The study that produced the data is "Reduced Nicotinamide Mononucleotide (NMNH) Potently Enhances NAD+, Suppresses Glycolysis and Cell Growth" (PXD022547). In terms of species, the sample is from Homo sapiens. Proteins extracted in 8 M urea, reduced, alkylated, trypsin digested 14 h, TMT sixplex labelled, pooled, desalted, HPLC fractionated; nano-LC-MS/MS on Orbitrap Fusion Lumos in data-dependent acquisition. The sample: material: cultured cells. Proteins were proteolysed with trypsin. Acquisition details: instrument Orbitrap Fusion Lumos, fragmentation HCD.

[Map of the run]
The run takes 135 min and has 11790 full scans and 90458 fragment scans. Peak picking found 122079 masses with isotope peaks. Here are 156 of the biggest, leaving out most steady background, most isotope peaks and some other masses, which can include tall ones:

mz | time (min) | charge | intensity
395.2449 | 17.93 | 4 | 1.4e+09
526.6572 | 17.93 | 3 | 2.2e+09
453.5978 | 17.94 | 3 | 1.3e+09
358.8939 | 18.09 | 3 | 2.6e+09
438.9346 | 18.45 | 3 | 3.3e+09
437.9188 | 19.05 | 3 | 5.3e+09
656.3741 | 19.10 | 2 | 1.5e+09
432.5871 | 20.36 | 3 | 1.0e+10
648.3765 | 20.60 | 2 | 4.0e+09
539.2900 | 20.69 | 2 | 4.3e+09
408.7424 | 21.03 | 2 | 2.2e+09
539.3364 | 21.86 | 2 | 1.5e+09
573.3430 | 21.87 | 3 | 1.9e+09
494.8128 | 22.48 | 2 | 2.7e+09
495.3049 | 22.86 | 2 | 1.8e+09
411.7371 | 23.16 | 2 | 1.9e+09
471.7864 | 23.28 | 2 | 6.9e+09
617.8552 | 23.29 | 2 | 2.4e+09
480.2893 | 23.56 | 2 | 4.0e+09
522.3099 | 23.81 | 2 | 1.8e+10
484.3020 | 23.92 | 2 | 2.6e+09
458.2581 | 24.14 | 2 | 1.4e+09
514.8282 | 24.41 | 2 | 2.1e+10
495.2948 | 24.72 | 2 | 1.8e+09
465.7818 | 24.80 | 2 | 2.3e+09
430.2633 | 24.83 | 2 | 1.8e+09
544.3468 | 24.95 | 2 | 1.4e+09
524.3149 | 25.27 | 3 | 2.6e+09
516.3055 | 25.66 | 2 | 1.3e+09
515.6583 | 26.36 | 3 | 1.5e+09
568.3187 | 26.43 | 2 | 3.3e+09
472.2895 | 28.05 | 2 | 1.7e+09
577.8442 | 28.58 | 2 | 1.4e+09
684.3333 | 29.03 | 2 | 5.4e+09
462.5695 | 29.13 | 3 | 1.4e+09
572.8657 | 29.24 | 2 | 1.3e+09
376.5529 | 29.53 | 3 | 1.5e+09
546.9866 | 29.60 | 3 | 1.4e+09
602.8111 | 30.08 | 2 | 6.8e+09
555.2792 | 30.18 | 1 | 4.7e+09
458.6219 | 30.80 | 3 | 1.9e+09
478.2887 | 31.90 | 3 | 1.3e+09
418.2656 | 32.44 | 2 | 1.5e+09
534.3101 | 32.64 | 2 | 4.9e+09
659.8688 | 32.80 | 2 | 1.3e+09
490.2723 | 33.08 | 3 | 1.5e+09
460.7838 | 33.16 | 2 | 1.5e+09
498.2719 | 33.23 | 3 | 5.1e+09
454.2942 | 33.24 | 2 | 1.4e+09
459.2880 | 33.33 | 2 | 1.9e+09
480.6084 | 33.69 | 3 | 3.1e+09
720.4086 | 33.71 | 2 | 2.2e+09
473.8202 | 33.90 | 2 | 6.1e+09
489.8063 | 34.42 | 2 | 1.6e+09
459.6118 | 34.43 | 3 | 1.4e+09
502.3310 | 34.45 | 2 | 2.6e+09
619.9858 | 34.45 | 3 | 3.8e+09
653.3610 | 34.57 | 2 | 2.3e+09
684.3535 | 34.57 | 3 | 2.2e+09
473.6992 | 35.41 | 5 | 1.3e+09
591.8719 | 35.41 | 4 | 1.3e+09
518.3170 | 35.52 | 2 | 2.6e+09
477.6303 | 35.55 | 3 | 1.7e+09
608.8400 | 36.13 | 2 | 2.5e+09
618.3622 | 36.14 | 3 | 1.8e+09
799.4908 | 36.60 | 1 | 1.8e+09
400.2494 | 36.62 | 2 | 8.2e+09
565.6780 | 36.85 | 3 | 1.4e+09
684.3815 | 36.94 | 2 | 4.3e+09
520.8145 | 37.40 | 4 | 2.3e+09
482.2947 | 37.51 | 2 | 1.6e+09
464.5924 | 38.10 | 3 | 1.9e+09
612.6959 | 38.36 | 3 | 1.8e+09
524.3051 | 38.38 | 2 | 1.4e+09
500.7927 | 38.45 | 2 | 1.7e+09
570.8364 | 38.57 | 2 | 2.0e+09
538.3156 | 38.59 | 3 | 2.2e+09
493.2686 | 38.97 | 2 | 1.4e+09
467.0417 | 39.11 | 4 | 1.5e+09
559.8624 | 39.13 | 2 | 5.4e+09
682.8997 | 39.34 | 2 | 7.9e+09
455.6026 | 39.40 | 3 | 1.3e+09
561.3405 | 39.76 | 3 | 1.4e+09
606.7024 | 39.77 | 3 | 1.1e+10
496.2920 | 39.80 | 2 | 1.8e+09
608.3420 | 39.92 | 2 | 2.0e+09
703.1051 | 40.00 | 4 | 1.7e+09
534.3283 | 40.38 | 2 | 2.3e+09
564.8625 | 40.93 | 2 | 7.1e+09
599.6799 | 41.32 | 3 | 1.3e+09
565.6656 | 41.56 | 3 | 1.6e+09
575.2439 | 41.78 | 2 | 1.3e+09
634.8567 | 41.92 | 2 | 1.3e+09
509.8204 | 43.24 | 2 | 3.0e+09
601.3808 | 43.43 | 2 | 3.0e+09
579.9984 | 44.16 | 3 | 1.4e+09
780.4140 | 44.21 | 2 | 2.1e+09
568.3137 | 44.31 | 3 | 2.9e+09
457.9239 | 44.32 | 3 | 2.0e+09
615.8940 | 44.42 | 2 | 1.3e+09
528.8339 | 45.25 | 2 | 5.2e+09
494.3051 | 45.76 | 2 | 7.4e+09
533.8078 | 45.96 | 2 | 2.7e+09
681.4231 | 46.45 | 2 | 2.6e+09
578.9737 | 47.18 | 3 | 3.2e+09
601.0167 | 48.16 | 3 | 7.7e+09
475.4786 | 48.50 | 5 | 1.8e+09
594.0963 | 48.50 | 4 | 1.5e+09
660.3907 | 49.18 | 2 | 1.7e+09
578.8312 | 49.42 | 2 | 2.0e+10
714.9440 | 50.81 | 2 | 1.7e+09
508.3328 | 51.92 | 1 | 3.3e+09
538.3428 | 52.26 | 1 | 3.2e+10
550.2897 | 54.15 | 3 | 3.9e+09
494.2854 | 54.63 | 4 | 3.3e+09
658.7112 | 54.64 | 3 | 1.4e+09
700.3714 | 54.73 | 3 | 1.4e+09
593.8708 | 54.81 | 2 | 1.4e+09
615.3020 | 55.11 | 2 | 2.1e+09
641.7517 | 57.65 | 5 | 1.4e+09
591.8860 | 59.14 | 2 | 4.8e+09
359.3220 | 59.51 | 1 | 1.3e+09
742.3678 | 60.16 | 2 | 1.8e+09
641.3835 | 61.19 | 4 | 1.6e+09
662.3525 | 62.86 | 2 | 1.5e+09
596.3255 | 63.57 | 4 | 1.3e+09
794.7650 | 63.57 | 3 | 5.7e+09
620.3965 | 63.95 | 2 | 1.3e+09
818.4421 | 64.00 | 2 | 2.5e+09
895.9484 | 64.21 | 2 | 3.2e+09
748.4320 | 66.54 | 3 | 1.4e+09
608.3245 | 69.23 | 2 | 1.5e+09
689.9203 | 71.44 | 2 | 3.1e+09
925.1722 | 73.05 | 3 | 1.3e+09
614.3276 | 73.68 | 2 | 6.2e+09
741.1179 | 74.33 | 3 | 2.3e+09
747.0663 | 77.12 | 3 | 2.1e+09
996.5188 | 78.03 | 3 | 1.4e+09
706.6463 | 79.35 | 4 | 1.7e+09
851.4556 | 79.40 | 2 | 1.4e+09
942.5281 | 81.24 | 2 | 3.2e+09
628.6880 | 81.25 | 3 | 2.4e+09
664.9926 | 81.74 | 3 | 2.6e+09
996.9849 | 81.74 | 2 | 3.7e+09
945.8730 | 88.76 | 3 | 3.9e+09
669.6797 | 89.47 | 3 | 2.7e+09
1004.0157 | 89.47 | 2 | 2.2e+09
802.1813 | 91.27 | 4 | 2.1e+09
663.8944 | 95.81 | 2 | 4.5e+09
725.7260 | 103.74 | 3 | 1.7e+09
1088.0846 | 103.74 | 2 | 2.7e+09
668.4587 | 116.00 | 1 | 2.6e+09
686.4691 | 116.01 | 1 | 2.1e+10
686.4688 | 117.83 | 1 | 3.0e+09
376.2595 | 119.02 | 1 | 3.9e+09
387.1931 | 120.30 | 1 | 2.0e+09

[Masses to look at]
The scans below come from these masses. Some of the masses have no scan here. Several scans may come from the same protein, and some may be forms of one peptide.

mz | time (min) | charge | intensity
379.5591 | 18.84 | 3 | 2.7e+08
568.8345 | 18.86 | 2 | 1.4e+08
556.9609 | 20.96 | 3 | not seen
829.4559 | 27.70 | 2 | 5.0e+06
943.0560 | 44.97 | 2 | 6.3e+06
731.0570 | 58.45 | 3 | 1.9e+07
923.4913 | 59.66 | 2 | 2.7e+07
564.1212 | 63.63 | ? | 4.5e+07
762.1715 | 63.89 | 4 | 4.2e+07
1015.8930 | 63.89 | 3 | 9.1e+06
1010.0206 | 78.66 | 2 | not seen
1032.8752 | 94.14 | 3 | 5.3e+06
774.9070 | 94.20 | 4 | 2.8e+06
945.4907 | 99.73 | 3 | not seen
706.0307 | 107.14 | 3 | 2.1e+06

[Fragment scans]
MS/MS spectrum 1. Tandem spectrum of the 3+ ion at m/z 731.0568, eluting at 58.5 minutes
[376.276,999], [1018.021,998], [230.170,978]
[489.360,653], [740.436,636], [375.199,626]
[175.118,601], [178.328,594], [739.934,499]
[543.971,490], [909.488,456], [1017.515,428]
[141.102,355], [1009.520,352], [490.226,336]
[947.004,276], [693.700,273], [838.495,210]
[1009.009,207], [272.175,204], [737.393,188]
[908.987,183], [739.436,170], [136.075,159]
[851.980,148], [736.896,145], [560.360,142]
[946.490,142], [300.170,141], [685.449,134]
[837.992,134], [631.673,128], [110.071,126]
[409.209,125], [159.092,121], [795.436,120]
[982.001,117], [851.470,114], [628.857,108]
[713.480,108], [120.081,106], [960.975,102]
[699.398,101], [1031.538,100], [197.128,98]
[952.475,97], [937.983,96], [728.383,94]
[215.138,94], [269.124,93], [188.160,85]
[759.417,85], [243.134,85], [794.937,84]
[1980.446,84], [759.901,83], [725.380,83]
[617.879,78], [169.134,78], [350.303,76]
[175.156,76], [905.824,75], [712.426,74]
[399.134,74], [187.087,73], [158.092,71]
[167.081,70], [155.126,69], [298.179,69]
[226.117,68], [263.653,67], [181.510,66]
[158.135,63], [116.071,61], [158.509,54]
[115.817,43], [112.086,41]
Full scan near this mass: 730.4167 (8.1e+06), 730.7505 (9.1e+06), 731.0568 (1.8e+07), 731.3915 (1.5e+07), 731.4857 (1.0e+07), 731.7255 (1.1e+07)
Assignment: IWFDK[+229.1629]FK[+229.1629]YDDAER
Conf.: 60%
Other contenders: anything else (40%)
Protein: Elongation factor 1-delta (EEF1D, P29692), if the peptide is right
Peak identities: {"imm R-NH3": 112.086, "imm F": 120.081, "imm Y": 136.075, "y1-NH3": 158.092, "imm W": 159.092, "y1": 175.118, "cleaved tag": 230.170, "a2": 272.175, "b2": 300.170, "y3": 375.199, "y4": 490.226, "b7^2": 712.426, "prec-NH3^3": 725.380, "b9^2": 851.470, "b10^2": 908.987, "y11-NH3^2": 937.983, "y11^2": 946.490}

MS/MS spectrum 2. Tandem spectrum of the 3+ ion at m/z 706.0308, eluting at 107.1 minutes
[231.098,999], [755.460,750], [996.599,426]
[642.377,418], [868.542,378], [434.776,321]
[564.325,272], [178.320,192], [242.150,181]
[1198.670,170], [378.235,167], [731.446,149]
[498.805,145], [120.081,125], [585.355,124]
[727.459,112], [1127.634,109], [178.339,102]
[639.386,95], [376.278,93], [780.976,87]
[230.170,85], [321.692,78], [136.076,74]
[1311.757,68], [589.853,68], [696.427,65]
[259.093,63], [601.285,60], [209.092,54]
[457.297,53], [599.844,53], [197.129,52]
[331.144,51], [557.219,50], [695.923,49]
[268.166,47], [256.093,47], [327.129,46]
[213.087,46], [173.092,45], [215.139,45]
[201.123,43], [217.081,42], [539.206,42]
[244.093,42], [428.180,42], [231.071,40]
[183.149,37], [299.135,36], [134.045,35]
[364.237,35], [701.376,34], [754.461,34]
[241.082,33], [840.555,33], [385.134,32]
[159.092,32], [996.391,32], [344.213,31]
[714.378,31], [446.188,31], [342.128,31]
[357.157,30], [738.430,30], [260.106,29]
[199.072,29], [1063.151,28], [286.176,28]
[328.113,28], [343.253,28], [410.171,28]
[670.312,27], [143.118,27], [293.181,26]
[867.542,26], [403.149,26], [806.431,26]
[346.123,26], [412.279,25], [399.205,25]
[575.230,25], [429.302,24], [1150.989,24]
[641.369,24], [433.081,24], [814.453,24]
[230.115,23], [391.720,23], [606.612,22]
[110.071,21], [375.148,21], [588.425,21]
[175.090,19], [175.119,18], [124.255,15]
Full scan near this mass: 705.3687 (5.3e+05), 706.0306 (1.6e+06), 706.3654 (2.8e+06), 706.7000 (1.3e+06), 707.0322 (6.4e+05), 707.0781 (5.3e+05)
Assignment: [+229.1629]-NLQGLLQMAITAGSEEPD
Conf.: 99%
Protein: Hsp70-binding protein 1 (HSPBP1, Q9NZL4)
Peak identities: {"y1": 134.045, "internal TA": 173.092, "internal IT-H2O": 197.129, "internal SE-H2O": 199.072, "y2-H2O": 213.087, "internal IT": 215.139, "internal SE": 217.081, "internal TAG": 230.115, "cleaved tag": 230.170, "y2": 231.098, "internal EE-H2O": 241.082, "internal LQ": 242.150, "internal EE": 259.093, "internal QM": 260.106, "internal AIT-H2O": 268.166, "internal AIT": 286.176, "internal SEE-H2O": 328.113, "internal QMA": 331.144, "y3-H2O": 342.128, "b1": 344.213, "internal SEE": 346.123, "a2": 429.302, "b2": 457.297, "b3": 585.355, "b4": 642.377, "b5-NH3": 738.430, "b5": 755.460, "a6": 840.555, "b6": 868.542, "b7": 996.599, "b8": 1127.634, "b9": 1198.670, "b10": 1311.757}

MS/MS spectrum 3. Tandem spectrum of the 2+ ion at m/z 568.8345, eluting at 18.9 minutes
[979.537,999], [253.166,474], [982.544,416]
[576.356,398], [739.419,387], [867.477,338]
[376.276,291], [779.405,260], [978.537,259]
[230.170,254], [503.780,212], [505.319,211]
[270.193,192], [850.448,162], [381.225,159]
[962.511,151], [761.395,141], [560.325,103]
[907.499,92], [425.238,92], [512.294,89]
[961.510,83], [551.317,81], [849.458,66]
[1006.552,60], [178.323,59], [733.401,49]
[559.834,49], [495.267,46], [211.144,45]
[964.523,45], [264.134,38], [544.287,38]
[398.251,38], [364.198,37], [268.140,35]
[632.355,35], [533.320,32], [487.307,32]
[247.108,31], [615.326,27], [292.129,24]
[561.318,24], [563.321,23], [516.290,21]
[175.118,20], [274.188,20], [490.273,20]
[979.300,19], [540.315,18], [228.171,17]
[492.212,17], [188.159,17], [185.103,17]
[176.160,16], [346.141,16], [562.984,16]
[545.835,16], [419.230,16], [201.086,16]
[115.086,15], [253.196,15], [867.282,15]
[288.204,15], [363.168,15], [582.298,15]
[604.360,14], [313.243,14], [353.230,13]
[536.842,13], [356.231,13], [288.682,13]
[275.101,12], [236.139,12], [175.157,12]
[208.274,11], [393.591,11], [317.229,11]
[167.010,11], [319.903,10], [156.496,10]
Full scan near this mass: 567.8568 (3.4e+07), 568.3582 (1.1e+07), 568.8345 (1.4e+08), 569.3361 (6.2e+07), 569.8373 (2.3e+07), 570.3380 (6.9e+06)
Assignment: LRQYAEK[+229.1629]
Conf.: 99%
Protein: Elongation factor 1-delta (EEF1D, P29692)
Peak identities: {"internal AE": 201.086, "cleaved tag": 230.170, "b2-NH3": 253.166, "internal QY-CO": 264.134, "b2": 270.193, "internal QY": 292.129, "internal QYA": 363.168, "y1": 376.276, "b3-NH3": 381.225, "b3": 398.251, "y5-H2O^2": 425.238, "y2-H2O": 487.307, "internal QYAE": 492.212, "y6-NH3^2": 503.780, "y2": 505.319, "y6^2": 512.294, "a4": 533.320, "b4-NH3": 544.287, "prec-H2O^2": 559.834, "prec-NH3^2": 560.325, "b4": 561.318, "y3": 576.356, "a5": 604.360, "b5-NH3": 615.326, "b5": 632.355, "a6": 733.401, "y4": 739.419, "b6": 761.395, "y5-NH3": 850.448, "y5": 867.477, "y6-NH3": 1006.552}

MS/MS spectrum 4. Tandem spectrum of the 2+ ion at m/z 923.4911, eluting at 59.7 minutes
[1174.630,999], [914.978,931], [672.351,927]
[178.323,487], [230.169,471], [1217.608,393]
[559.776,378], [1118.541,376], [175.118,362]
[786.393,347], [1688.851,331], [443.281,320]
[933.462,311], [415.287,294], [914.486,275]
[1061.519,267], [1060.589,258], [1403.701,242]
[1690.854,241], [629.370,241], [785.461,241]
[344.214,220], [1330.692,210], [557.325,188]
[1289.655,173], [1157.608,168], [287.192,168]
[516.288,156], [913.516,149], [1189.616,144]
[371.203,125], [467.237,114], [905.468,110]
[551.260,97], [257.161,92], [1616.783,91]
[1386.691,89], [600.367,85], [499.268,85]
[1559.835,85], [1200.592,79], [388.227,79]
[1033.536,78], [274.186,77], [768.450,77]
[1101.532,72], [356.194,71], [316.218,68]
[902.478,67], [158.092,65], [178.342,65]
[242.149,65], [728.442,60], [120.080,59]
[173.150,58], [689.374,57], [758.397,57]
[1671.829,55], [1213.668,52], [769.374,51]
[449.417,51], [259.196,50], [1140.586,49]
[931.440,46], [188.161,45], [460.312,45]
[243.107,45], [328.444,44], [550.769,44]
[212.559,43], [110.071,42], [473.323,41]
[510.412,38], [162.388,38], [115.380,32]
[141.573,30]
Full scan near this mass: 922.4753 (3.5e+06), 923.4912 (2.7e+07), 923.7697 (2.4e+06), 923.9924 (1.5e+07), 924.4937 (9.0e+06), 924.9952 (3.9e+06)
Assignment: [+229.1629]-GGVNDNFQGVLQNVR
Conf.: 99%
Protein: Thrombospondin-1 (THBS1, P07996)
Peak identities: {"imm F": 120.080, "y1-NH3": 158.092, "y1": 175.118, "cleaved tag": 230.169, "internal LQ": 242.149, "internal QN": 243.107, "y2-NH3": 257.161, "a1": 259.196, "y2": 274.186, "b1": 287.192, "a2": 316.218, "b2": 344.214, "internal LQN": 356.194, "y3-NH3": 371.203, "y3": 388.227, "a3": 415.287, "b3": 443.281, "y4": 516.288, "b4": 557.325, "y5": 629.370, "b5": 672.351, "y6": 728.442, "a6": 758.397, "b6-NH3": 769.374, "y7": 785.461, "b6": 786.393, "a7": 905.468, "y8": 913.516, "prec-H2O^2": 914.486, "prec-NH3^2": 914.978, "b7": 933.462, "y9": 1060.589, "b8": 1061.519, "b9": 1118.541, "y10-NH3": 1157.608, "y10": 1174.630, "a10": 1189.616, "b10-NH3": 1200.592, "b10": 1217.608, "y11": 1289.655, "b11": 1330.692, "y12": 1403.701}

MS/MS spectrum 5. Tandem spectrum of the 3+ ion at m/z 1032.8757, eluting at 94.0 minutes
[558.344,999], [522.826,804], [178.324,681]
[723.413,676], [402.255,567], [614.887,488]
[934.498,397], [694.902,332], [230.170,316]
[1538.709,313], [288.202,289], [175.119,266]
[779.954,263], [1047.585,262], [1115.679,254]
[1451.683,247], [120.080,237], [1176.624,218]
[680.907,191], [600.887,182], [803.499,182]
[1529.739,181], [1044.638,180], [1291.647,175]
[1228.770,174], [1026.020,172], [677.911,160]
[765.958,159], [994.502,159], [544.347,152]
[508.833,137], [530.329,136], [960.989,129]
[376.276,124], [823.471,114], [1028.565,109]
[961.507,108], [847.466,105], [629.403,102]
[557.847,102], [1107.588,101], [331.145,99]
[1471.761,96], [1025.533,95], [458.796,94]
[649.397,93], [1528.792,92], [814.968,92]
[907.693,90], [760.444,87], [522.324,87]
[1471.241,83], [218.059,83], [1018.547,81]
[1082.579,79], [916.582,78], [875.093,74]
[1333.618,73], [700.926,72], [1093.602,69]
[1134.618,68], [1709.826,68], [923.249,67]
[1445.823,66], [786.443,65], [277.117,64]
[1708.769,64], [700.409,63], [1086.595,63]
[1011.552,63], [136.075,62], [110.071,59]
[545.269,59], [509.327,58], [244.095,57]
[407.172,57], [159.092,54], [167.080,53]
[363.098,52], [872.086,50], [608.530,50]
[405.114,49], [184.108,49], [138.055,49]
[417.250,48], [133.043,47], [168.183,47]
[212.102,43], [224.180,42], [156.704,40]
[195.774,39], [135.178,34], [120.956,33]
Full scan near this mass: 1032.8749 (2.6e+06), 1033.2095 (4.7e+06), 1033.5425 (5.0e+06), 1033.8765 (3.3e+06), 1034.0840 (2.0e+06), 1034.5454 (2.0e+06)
Assignment: [+229.1629]-TK[+229.1629]DLQAIC[+57.0215]GISC[+57.0215]DELSSMVLELR
Conf.: 99%
Protein: Thrombospondin-1 (THBS1, P07996)
Peak identities: {"imm C(cam)": 133.043, "y1": 175.119, "internal C[+57.0215]G": 218.059, "cleaved tag": 230.170, "y2": 288.202, "internal IC[+57.0215]G": 331.145, "internal SC[+57.0215]D": 363.098, "b3^2": 402.255, "y3": 417.250, "b4^2": 458.796, "b5^2": 522.826, "y4": 530.329, "b6^2": 558.344, "b7^2": 614.887, "y5": 629.403, "b8^2": 694.902, "b9^2": 723.413, "y6": 760.444, "b10^2": 779.954, "b3": 803.499, "b11-NH3^2": 814.968, "b11^2": 823.471, "y7": 847.466, "b4": 916.582, "y8": 934.498, "b13^2": 960.989, "b14^2": 1025.533, "b5": 1044.638, "y9": 1047.585, "b6": 1115.679, "y10": 1176.624, "b7": 1228.770, "y11": 1291.647, "b9": 1445.823, "y12": 1451.683, "y13": 1538.709}

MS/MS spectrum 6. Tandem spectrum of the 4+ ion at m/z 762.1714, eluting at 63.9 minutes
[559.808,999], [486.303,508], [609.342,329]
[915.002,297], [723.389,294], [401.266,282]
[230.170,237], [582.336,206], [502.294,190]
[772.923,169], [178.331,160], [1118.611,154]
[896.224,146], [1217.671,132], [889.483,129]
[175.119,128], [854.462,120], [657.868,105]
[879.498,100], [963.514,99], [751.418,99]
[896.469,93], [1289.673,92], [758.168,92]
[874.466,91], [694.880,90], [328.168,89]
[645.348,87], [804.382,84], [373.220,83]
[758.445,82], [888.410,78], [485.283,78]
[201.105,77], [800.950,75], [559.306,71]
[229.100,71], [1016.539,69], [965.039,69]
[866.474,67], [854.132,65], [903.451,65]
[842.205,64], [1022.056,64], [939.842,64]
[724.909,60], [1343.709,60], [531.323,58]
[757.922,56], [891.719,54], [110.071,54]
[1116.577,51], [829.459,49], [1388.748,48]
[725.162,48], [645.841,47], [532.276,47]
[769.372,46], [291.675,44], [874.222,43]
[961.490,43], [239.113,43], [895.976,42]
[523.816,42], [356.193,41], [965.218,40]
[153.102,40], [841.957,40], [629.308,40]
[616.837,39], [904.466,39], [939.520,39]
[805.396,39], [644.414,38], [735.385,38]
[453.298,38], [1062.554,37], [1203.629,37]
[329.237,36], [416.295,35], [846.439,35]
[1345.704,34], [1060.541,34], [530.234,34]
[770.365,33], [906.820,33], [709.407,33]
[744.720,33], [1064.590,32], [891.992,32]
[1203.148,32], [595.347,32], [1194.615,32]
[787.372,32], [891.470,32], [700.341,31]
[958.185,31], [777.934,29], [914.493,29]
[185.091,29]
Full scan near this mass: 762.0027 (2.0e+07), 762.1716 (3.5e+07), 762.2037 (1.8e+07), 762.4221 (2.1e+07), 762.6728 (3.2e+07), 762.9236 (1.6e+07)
Assignment: [+229.1629]-VK[+229.1629]DSDDVPMVLVGNK[+229.1629]C[+57.0215]DLPTR
Conf.: 85%
Other contenders: [+229.1629]-VK[+229.1629]DSDDVPMVLVGK[+229.1629]NC[+57.0215]DLPTR (10%)
The peaks leave doubt about the order of one residue pair.
Protein: GTPase NRas (NRAS, P01111)
Peak identities under the best match: {"y1": 175.119, "internal PM-CO": 201.105, "internal PM": 229.100, "cleaved tag": 230.170, "internal VPM": 328.168, "b1": 329.237, "y3-NH3": 356.193, "y3": 373.220, "b3^2": 401.266, "y4": 486.303, "b5^2": 502.294, "b6^2": 559.808, "b7^2": 609.342, "y8^2": 616.837, "y9^2": 645.348, "b8^2": 657.868, "y10^2": 694.880, "b9^2": 723.389, "y11^2": 751.418, "prec-NH3^4": 757.922, "prec-NH3^4 isotope": 758.168, "b10^2": 772.923, "y12^2": 800.950, "b11^2": 829.459, "b17^3": 854.132, "b17^3 isotope": 854.462, "y13^2": 866.474, "y14^2": 915.002, "y16^2": 1022.056, "b6": 1118.611, "b7": 1217.671, "y9": 1289.673, "y10": 1388.748}

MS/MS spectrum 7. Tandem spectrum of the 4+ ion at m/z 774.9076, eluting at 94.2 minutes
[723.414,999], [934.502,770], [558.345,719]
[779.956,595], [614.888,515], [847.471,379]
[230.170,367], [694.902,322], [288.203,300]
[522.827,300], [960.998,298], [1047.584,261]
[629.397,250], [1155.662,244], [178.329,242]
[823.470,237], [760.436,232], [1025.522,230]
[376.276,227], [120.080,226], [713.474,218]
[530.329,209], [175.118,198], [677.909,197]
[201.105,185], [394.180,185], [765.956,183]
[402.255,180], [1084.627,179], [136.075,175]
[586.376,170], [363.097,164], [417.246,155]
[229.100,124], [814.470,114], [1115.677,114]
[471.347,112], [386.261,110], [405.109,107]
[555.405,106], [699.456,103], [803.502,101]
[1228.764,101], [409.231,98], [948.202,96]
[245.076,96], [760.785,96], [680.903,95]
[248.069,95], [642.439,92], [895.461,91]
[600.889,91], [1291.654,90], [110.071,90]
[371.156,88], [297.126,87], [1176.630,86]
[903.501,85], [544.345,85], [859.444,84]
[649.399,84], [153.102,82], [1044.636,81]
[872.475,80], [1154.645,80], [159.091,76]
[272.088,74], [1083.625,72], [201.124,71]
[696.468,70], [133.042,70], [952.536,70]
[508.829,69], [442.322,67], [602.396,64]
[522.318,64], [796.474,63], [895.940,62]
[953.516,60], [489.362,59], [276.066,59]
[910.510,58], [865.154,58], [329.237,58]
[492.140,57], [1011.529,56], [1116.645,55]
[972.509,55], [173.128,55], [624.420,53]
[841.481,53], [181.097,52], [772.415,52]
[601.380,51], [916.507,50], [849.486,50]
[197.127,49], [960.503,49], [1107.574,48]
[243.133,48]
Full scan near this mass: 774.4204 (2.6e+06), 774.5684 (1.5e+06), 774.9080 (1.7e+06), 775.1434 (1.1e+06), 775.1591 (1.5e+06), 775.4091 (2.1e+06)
The same neutral mass as scan 5, in a different charge state and at about the same time. Recurring here: scan 5's y4, y5, y6, y7, y8, y9, y10 and y11.
Assignment: [+229.1629]-TK[+229.1629]DLQAIC[+57.0215]GISC[+57.0215]DELSSMVLELR
Conf.: 99%
Protein: Thrombospondin-1 (THBS1, P07996)
Peak identities: {"imm C(cam)": 133.042, "internal IS-CO": 173.128, "y1": 175.118, "internal IS": 201.124, "cleaved tag": 230.170, "internal EL": 243.133, "internal DE": 245.076, "internal SC[+57.0215]": 248.069, "internal C[+57.0215]D": 276.066, "y2": 288.203, "internal SC[+57.0215]D": 363.097, "b3^2": 402.255, "internal C[+57.0215]DE": 405.109, "y3": 417.246, "internal SC[+57.0215]DE": 492.140, "b5^2": 522.827, "y4": 530.329, "b6^2": 558.345, "internal K[+229.1629]DL": 586.376, "b7^2": 614.888, "y5": 629.397, "b8^2": 694.902, "b9^2": 723.414, "y6": 760.436, "b10^2": 779.956, "b3": 803.502, "b11-H2O^2": 814.470, "b11^2": 823.470, "y7": 847.471, "y8": 934.502, "b13^2": 960.998, "b14^2": 1025.522, "b5": 1044.636, "y9": 1047.584, "b6": 1115.677, "y10": 1176.630, "b7": 1228.764, "y11": 1291.654}

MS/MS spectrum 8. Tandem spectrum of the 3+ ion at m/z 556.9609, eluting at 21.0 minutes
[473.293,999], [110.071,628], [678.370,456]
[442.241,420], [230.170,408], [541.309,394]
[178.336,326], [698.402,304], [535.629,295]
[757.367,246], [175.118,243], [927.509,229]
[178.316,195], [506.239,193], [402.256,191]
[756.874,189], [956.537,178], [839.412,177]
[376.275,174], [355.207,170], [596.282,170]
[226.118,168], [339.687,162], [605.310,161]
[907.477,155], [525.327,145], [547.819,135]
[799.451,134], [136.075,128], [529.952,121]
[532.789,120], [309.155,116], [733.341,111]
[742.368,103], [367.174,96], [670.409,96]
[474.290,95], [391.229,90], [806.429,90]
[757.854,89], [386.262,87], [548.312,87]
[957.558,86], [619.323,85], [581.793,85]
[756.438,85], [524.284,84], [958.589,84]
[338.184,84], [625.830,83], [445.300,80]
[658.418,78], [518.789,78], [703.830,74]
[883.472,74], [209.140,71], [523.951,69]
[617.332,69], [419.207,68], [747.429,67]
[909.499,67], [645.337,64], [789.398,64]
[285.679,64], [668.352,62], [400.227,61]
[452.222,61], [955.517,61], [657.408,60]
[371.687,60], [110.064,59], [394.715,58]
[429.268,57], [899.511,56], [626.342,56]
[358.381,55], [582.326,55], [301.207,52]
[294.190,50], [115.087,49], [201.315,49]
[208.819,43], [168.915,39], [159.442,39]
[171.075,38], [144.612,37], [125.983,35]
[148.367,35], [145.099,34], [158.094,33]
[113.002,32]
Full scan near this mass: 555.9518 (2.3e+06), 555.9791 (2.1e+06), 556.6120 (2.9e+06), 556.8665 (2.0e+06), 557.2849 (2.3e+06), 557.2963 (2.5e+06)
Assignment: [+229.1629]-ATAPQTQHVSPM[+15.9949]R
Conf.: 99%
Protein: Elongation factor 1-delta (EEF1D, P29692)
Peak identities: {"imm H": 110.071, "y1-NH3": 158.094, "y1": 175.118, "cleaved tag": 230.170, "b1": 301.207, "y6-CH4SO^2": 339.687, "y3-CH4SO": 355.207, "internal TQH": 367.174, "y6^2": 371.687, "b2": 402.256, "y3": 419.207, "y4-CH4SO": 442.241, "a3": 445.300, "internal QHVS": 452.222, "b3": 473.293, "y4": 506.239, "b8^2": 532.789, "prec-CH4SO^3": 535.629, "y5-CH4SO": 541.309, "b9^2": 582.326, "y5": 605.310, "b10-NH3^2": 617.332, "b10^2": 625.830, "a5": 670.409, "y6-CH4SO": 678.370, "b5": 698.402, "y6": 742.368, "b6": 799.451, "y7-CH4SO": 806.429, "a7": 899.511, "y8-CH4SO": 907.477, "b7-H2O": 909.499, "b7": 927.509}

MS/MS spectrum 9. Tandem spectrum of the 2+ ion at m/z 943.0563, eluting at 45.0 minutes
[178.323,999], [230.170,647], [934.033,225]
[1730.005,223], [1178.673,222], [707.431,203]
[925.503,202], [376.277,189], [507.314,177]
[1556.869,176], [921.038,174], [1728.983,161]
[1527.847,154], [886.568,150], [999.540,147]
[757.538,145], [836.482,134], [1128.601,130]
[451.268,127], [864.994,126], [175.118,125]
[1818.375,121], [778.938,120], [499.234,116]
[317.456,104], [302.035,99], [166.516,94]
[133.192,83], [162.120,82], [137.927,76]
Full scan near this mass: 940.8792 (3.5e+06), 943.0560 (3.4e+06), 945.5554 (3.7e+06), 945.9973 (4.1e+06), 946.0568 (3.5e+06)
Assignment: [+229.1629]-VAK[+229.1629]EYETVMK[+229.1629]
Conf.: 99%
Protein: Cleavage stimulation factor subunit 3 (CSTF3, Q12996)
Peak identities: {"cleaved tag": 230.170, "y1": 376.277, "y2": 507.314, "y4": 707.431, "b3": 757.538, "y9^2": 778.938, "y5": 836.482, "b4": 886.568, "y6": 999.540, "y7": 1128.601, "b6": 1178.673, "y9": 1556.869}

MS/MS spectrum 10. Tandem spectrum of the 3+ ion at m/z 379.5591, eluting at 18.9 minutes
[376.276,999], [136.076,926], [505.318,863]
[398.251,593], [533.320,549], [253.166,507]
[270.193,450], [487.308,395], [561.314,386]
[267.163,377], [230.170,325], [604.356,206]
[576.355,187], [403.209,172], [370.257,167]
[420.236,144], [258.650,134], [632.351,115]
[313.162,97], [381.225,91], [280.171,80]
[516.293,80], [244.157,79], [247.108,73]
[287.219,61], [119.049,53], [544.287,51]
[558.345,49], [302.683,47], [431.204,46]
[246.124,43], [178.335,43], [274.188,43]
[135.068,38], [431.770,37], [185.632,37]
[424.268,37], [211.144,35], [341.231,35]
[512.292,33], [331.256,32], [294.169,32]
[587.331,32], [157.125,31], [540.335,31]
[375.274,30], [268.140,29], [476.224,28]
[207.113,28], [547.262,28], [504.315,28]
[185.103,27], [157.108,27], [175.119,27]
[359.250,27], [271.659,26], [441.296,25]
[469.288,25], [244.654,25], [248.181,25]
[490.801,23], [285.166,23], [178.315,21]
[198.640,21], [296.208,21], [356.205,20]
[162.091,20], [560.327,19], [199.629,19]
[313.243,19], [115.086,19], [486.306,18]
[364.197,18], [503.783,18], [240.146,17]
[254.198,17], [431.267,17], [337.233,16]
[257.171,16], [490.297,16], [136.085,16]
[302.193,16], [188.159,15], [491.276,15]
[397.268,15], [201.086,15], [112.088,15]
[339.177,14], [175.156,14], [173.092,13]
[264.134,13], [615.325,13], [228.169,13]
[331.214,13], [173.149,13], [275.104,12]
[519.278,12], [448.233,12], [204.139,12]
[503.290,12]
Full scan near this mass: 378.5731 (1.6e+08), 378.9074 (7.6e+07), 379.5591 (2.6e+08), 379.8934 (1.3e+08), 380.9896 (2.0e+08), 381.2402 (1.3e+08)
Same neutral mass as scan 3, at another charge and at about the same time. Recurring here: that scan's b2, b3, b4, b5, y1, y2, y3 and y6^2.
Assignment: LRQYAEK[+229.1629]
Conf.: 98%
Protein: Elongation factor 1-delta (EEF1D, P29692)
Peak identities: {"imm R-NH3": 112.088, "imm Y": 136.076, "internal AE-CO": 173.092, "b3^2": 199.629, "internal AE": 201.086, "cleaved tag": 230.170, "y2-H2O^2": 244.157, "y2^2": 253.166, "internal RQ-CO": 257.171, "b2": 270.193, "y3-NH3^2": 280.171, "internal RQ": 285.166, "y1-NH3": 359.250, "a3": 370.257, "y1": 376.276, "b3-NH3": 381.225, "b3": 398.251, "internal RQY": 448.233, "y2-H2O": 487.308, "y6-H2O^2": 503.290, "y6-NH3^2": 503.783, "y2": 505.318, "y6^2": 512.292, "a4": 533.320, "b4-NH3": 544.287, "y3-H2O": 558.345, "b4": 561.314, "y3": 576.355, "a5": 604.356, "b5-NH3": 615.325, "b5": 632.351}

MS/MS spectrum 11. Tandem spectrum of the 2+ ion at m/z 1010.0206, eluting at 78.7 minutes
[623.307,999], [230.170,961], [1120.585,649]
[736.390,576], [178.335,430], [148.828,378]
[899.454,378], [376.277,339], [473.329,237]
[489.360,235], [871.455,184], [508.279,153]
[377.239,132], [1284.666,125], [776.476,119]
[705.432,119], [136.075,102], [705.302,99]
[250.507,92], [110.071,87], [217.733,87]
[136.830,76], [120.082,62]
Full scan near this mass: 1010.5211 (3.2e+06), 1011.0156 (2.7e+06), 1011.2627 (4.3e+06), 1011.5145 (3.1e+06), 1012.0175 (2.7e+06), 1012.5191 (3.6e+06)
Assignment: [+229.1629]-FMDLYPC[+57.0215]SASELK[+229.1629]
Conf.: 99%
Protein: Cleavage stimulation factor subunit 3 (CSTF3, Q12996)
Peak identities: {"imm F": 120.082, "imm Y": 136.075, "cleaved tag": 230.170, "y1": 376.277, "b1": 377.239, "y2": 489.360, "b2": 508.279, "b3": 623.307, "y4": 705.432, "b4": 736.390, "y5": 776.476, "a5": 871.455, "b5": 899.454, "y8": 1120.585}

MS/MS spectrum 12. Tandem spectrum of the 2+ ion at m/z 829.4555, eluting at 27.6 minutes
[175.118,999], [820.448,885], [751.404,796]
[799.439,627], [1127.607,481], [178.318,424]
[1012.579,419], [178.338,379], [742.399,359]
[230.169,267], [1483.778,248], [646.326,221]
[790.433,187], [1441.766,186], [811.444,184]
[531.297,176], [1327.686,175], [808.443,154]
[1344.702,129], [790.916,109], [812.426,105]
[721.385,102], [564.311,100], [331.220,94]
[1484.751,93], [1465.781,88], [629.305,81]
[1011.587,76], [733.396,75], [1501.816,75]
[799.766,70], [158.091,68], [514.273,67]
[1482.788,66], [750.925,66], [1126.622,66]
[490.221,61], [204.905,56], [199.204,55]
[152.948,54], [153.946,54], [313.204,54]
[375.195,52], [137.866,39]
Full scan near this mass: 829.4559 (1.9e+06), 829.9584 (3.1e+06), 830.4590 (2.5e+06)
Assignment: [+229.1629]-FK[+229.1629]YDDAERR
Conf.: 50%
Other contenders: anything else (50%)
Protein: Elongation factor 1-delta (EEF1D, P29692), if the peptide is right
Peak identities: {"y1-NH3": 158.091, "y1": 175.118, "cleaved tag": 230.169, "y2": 331.220, "y4-NH3": 514.273, "y4": 531.297, "b5^2": 564.311, "y5-NH3": 629.305, "y5": 646.326, "b8-H2O^2": 733.396, "b8^2": 742.399, "prec-H2O^2": 820.448, "b4": 1012.579, "b5": 1127.607, "b7": 1327.686, "b8-H2O": 1465.781, "b8": 1483.778}

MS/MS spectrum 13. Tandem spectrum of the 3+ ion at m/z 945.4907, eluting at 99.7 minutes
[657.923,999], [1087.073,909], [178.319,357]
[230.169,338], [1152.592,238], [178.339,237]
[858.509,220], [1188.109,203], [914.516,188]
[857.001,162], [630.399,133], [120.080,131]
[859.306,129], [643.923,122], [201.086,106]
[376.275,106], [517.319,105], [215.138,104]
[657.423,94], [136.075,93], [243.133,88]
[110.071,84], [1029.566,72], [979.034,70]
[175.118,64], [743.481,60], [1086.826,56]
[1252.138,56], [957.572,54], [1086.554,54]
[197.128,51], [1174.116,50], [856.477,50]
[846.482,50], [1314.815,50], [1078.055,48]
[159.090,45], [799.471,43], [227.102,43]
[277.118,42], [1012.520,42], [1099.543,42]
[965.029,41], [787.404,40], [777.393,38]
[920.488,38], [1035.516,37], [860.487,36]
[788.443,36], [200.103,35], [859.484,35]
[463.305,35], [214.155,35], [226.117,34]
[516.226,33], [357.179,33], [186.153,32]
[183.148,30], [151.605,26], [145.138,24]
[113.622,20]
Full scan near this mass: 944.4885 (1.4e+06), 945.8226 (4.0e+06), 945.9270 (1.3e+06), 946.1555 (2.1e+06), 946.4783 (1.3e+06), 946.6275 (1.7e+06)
Assignment: [+229.1629]-SSILLDVK[+229.1629]PWDDETDMAQLEA
Conf.: 99%
Protein: Elongation factor 1-delta (EEF1D, P29692)
Peak identities: {"imm W": 159.090, "internal AQ": 200.103, "y2-H2O": 201.086, "internal LE-CO": 215.138, "cleaved tag": 230.169, "internal LE": 243.133, "b3": 517.319, "b4": 630.399, "b8^2": 657.923, "b5": 743.481, "b11^2": 857.001, "b6": 858.509, "b12^2": 914.516, "b7": 957.572, "b13^2": 979.034, "b14^2": 1029.566, "b15-H2O^2": 1078.055, "b15^2": 1087.073, "b16^2": 1152.592, "b17^2": 1188.109, "b18^2": 1252.138}

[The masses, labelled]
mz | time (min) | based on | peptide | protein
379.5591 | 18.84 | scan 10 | LRQYAEK[+229.1629] | EEF1D
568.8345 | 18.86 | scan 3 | LRQYAEK[+229.1629] | EEF1D
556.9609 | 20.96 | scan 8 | [+229.1629]-ATAPQTQHVSPM[+15.9949]R | EEF1D
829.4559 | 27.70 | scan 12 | [+229.1629]-FK[+229.1629]YDDAERR (only a guess) | EEF1D, if the peptide is right
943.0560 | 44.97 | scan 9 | [+229.1629]-VAK[+229.1629]EYETVMK[+229.1629] | CSTF3
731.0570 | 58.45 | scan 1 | IWFDK[+229.1629]FK[+229.1629]YDDAER (uncertain) | EEF1D, if the peptide is right
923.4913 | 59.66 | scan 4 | [+229.1629]-GGVNDNFQGVLQNVR | THBS1
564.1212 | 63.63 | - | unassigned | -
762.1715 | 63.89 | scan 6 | [+229.1629]-VK[+229.1629]DSDDVPMVLVGNK[+229.1629]C[+57.0215]DLPTR | NRAS
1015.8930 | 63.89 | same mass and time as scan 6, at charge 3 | [+229.1629]-VK[+229.1629]DSDDVPMVLVGNK[+229.1629]C[+57.0215]DLPTR | NRAS
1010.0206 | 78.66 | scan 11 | [+229.1629]-FMDLYPC[+57.0215]SASELK[+229.1629] | CSTF3
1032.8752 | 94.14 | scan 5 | [+229.1629]-TK[+229.1629]DLQAIC[+57.0215]GISC[+57.0215]DELSSMVLELR | THBS1
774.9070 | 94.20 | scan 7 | [+229.1629]-TK[+229.1629]DLQAIC[+57.0215]GISC[+57.0215]DELSSMVLELR | THBS1
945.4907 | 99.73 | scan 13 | [+229.1629]-SSILLDVK[+229.1629]PWDDETDMAQLEA | EEF1D
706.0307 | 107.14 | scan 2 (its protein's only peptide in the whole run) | [+229.1629]-NLQGLLQMAITAGSEEPD | HSPBP1 (rests on one peptide)

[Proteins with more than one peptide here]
- Scans 3, 8, 10 and 13: 3 peptides of Elongation factor 1-delta (EEF1D, P29692). These scans cover residues 124-136, 179-185 and 196-216 of its 281 residues. Scans 1 and 12 may belong here too.
- Scans 4, 5 and 7: 2 peptides of Thrombospondin-1 (THBS1, P07996). These scans cover residues 202-216 and 263-285 of its 1170 residues.
- Scans 9 and 11: 2 peptides of Cleavage stimulation factor subunit 3 (CSTF3, Q12996). These scans cover residues 219-228 and 530-542 of its 717 residues.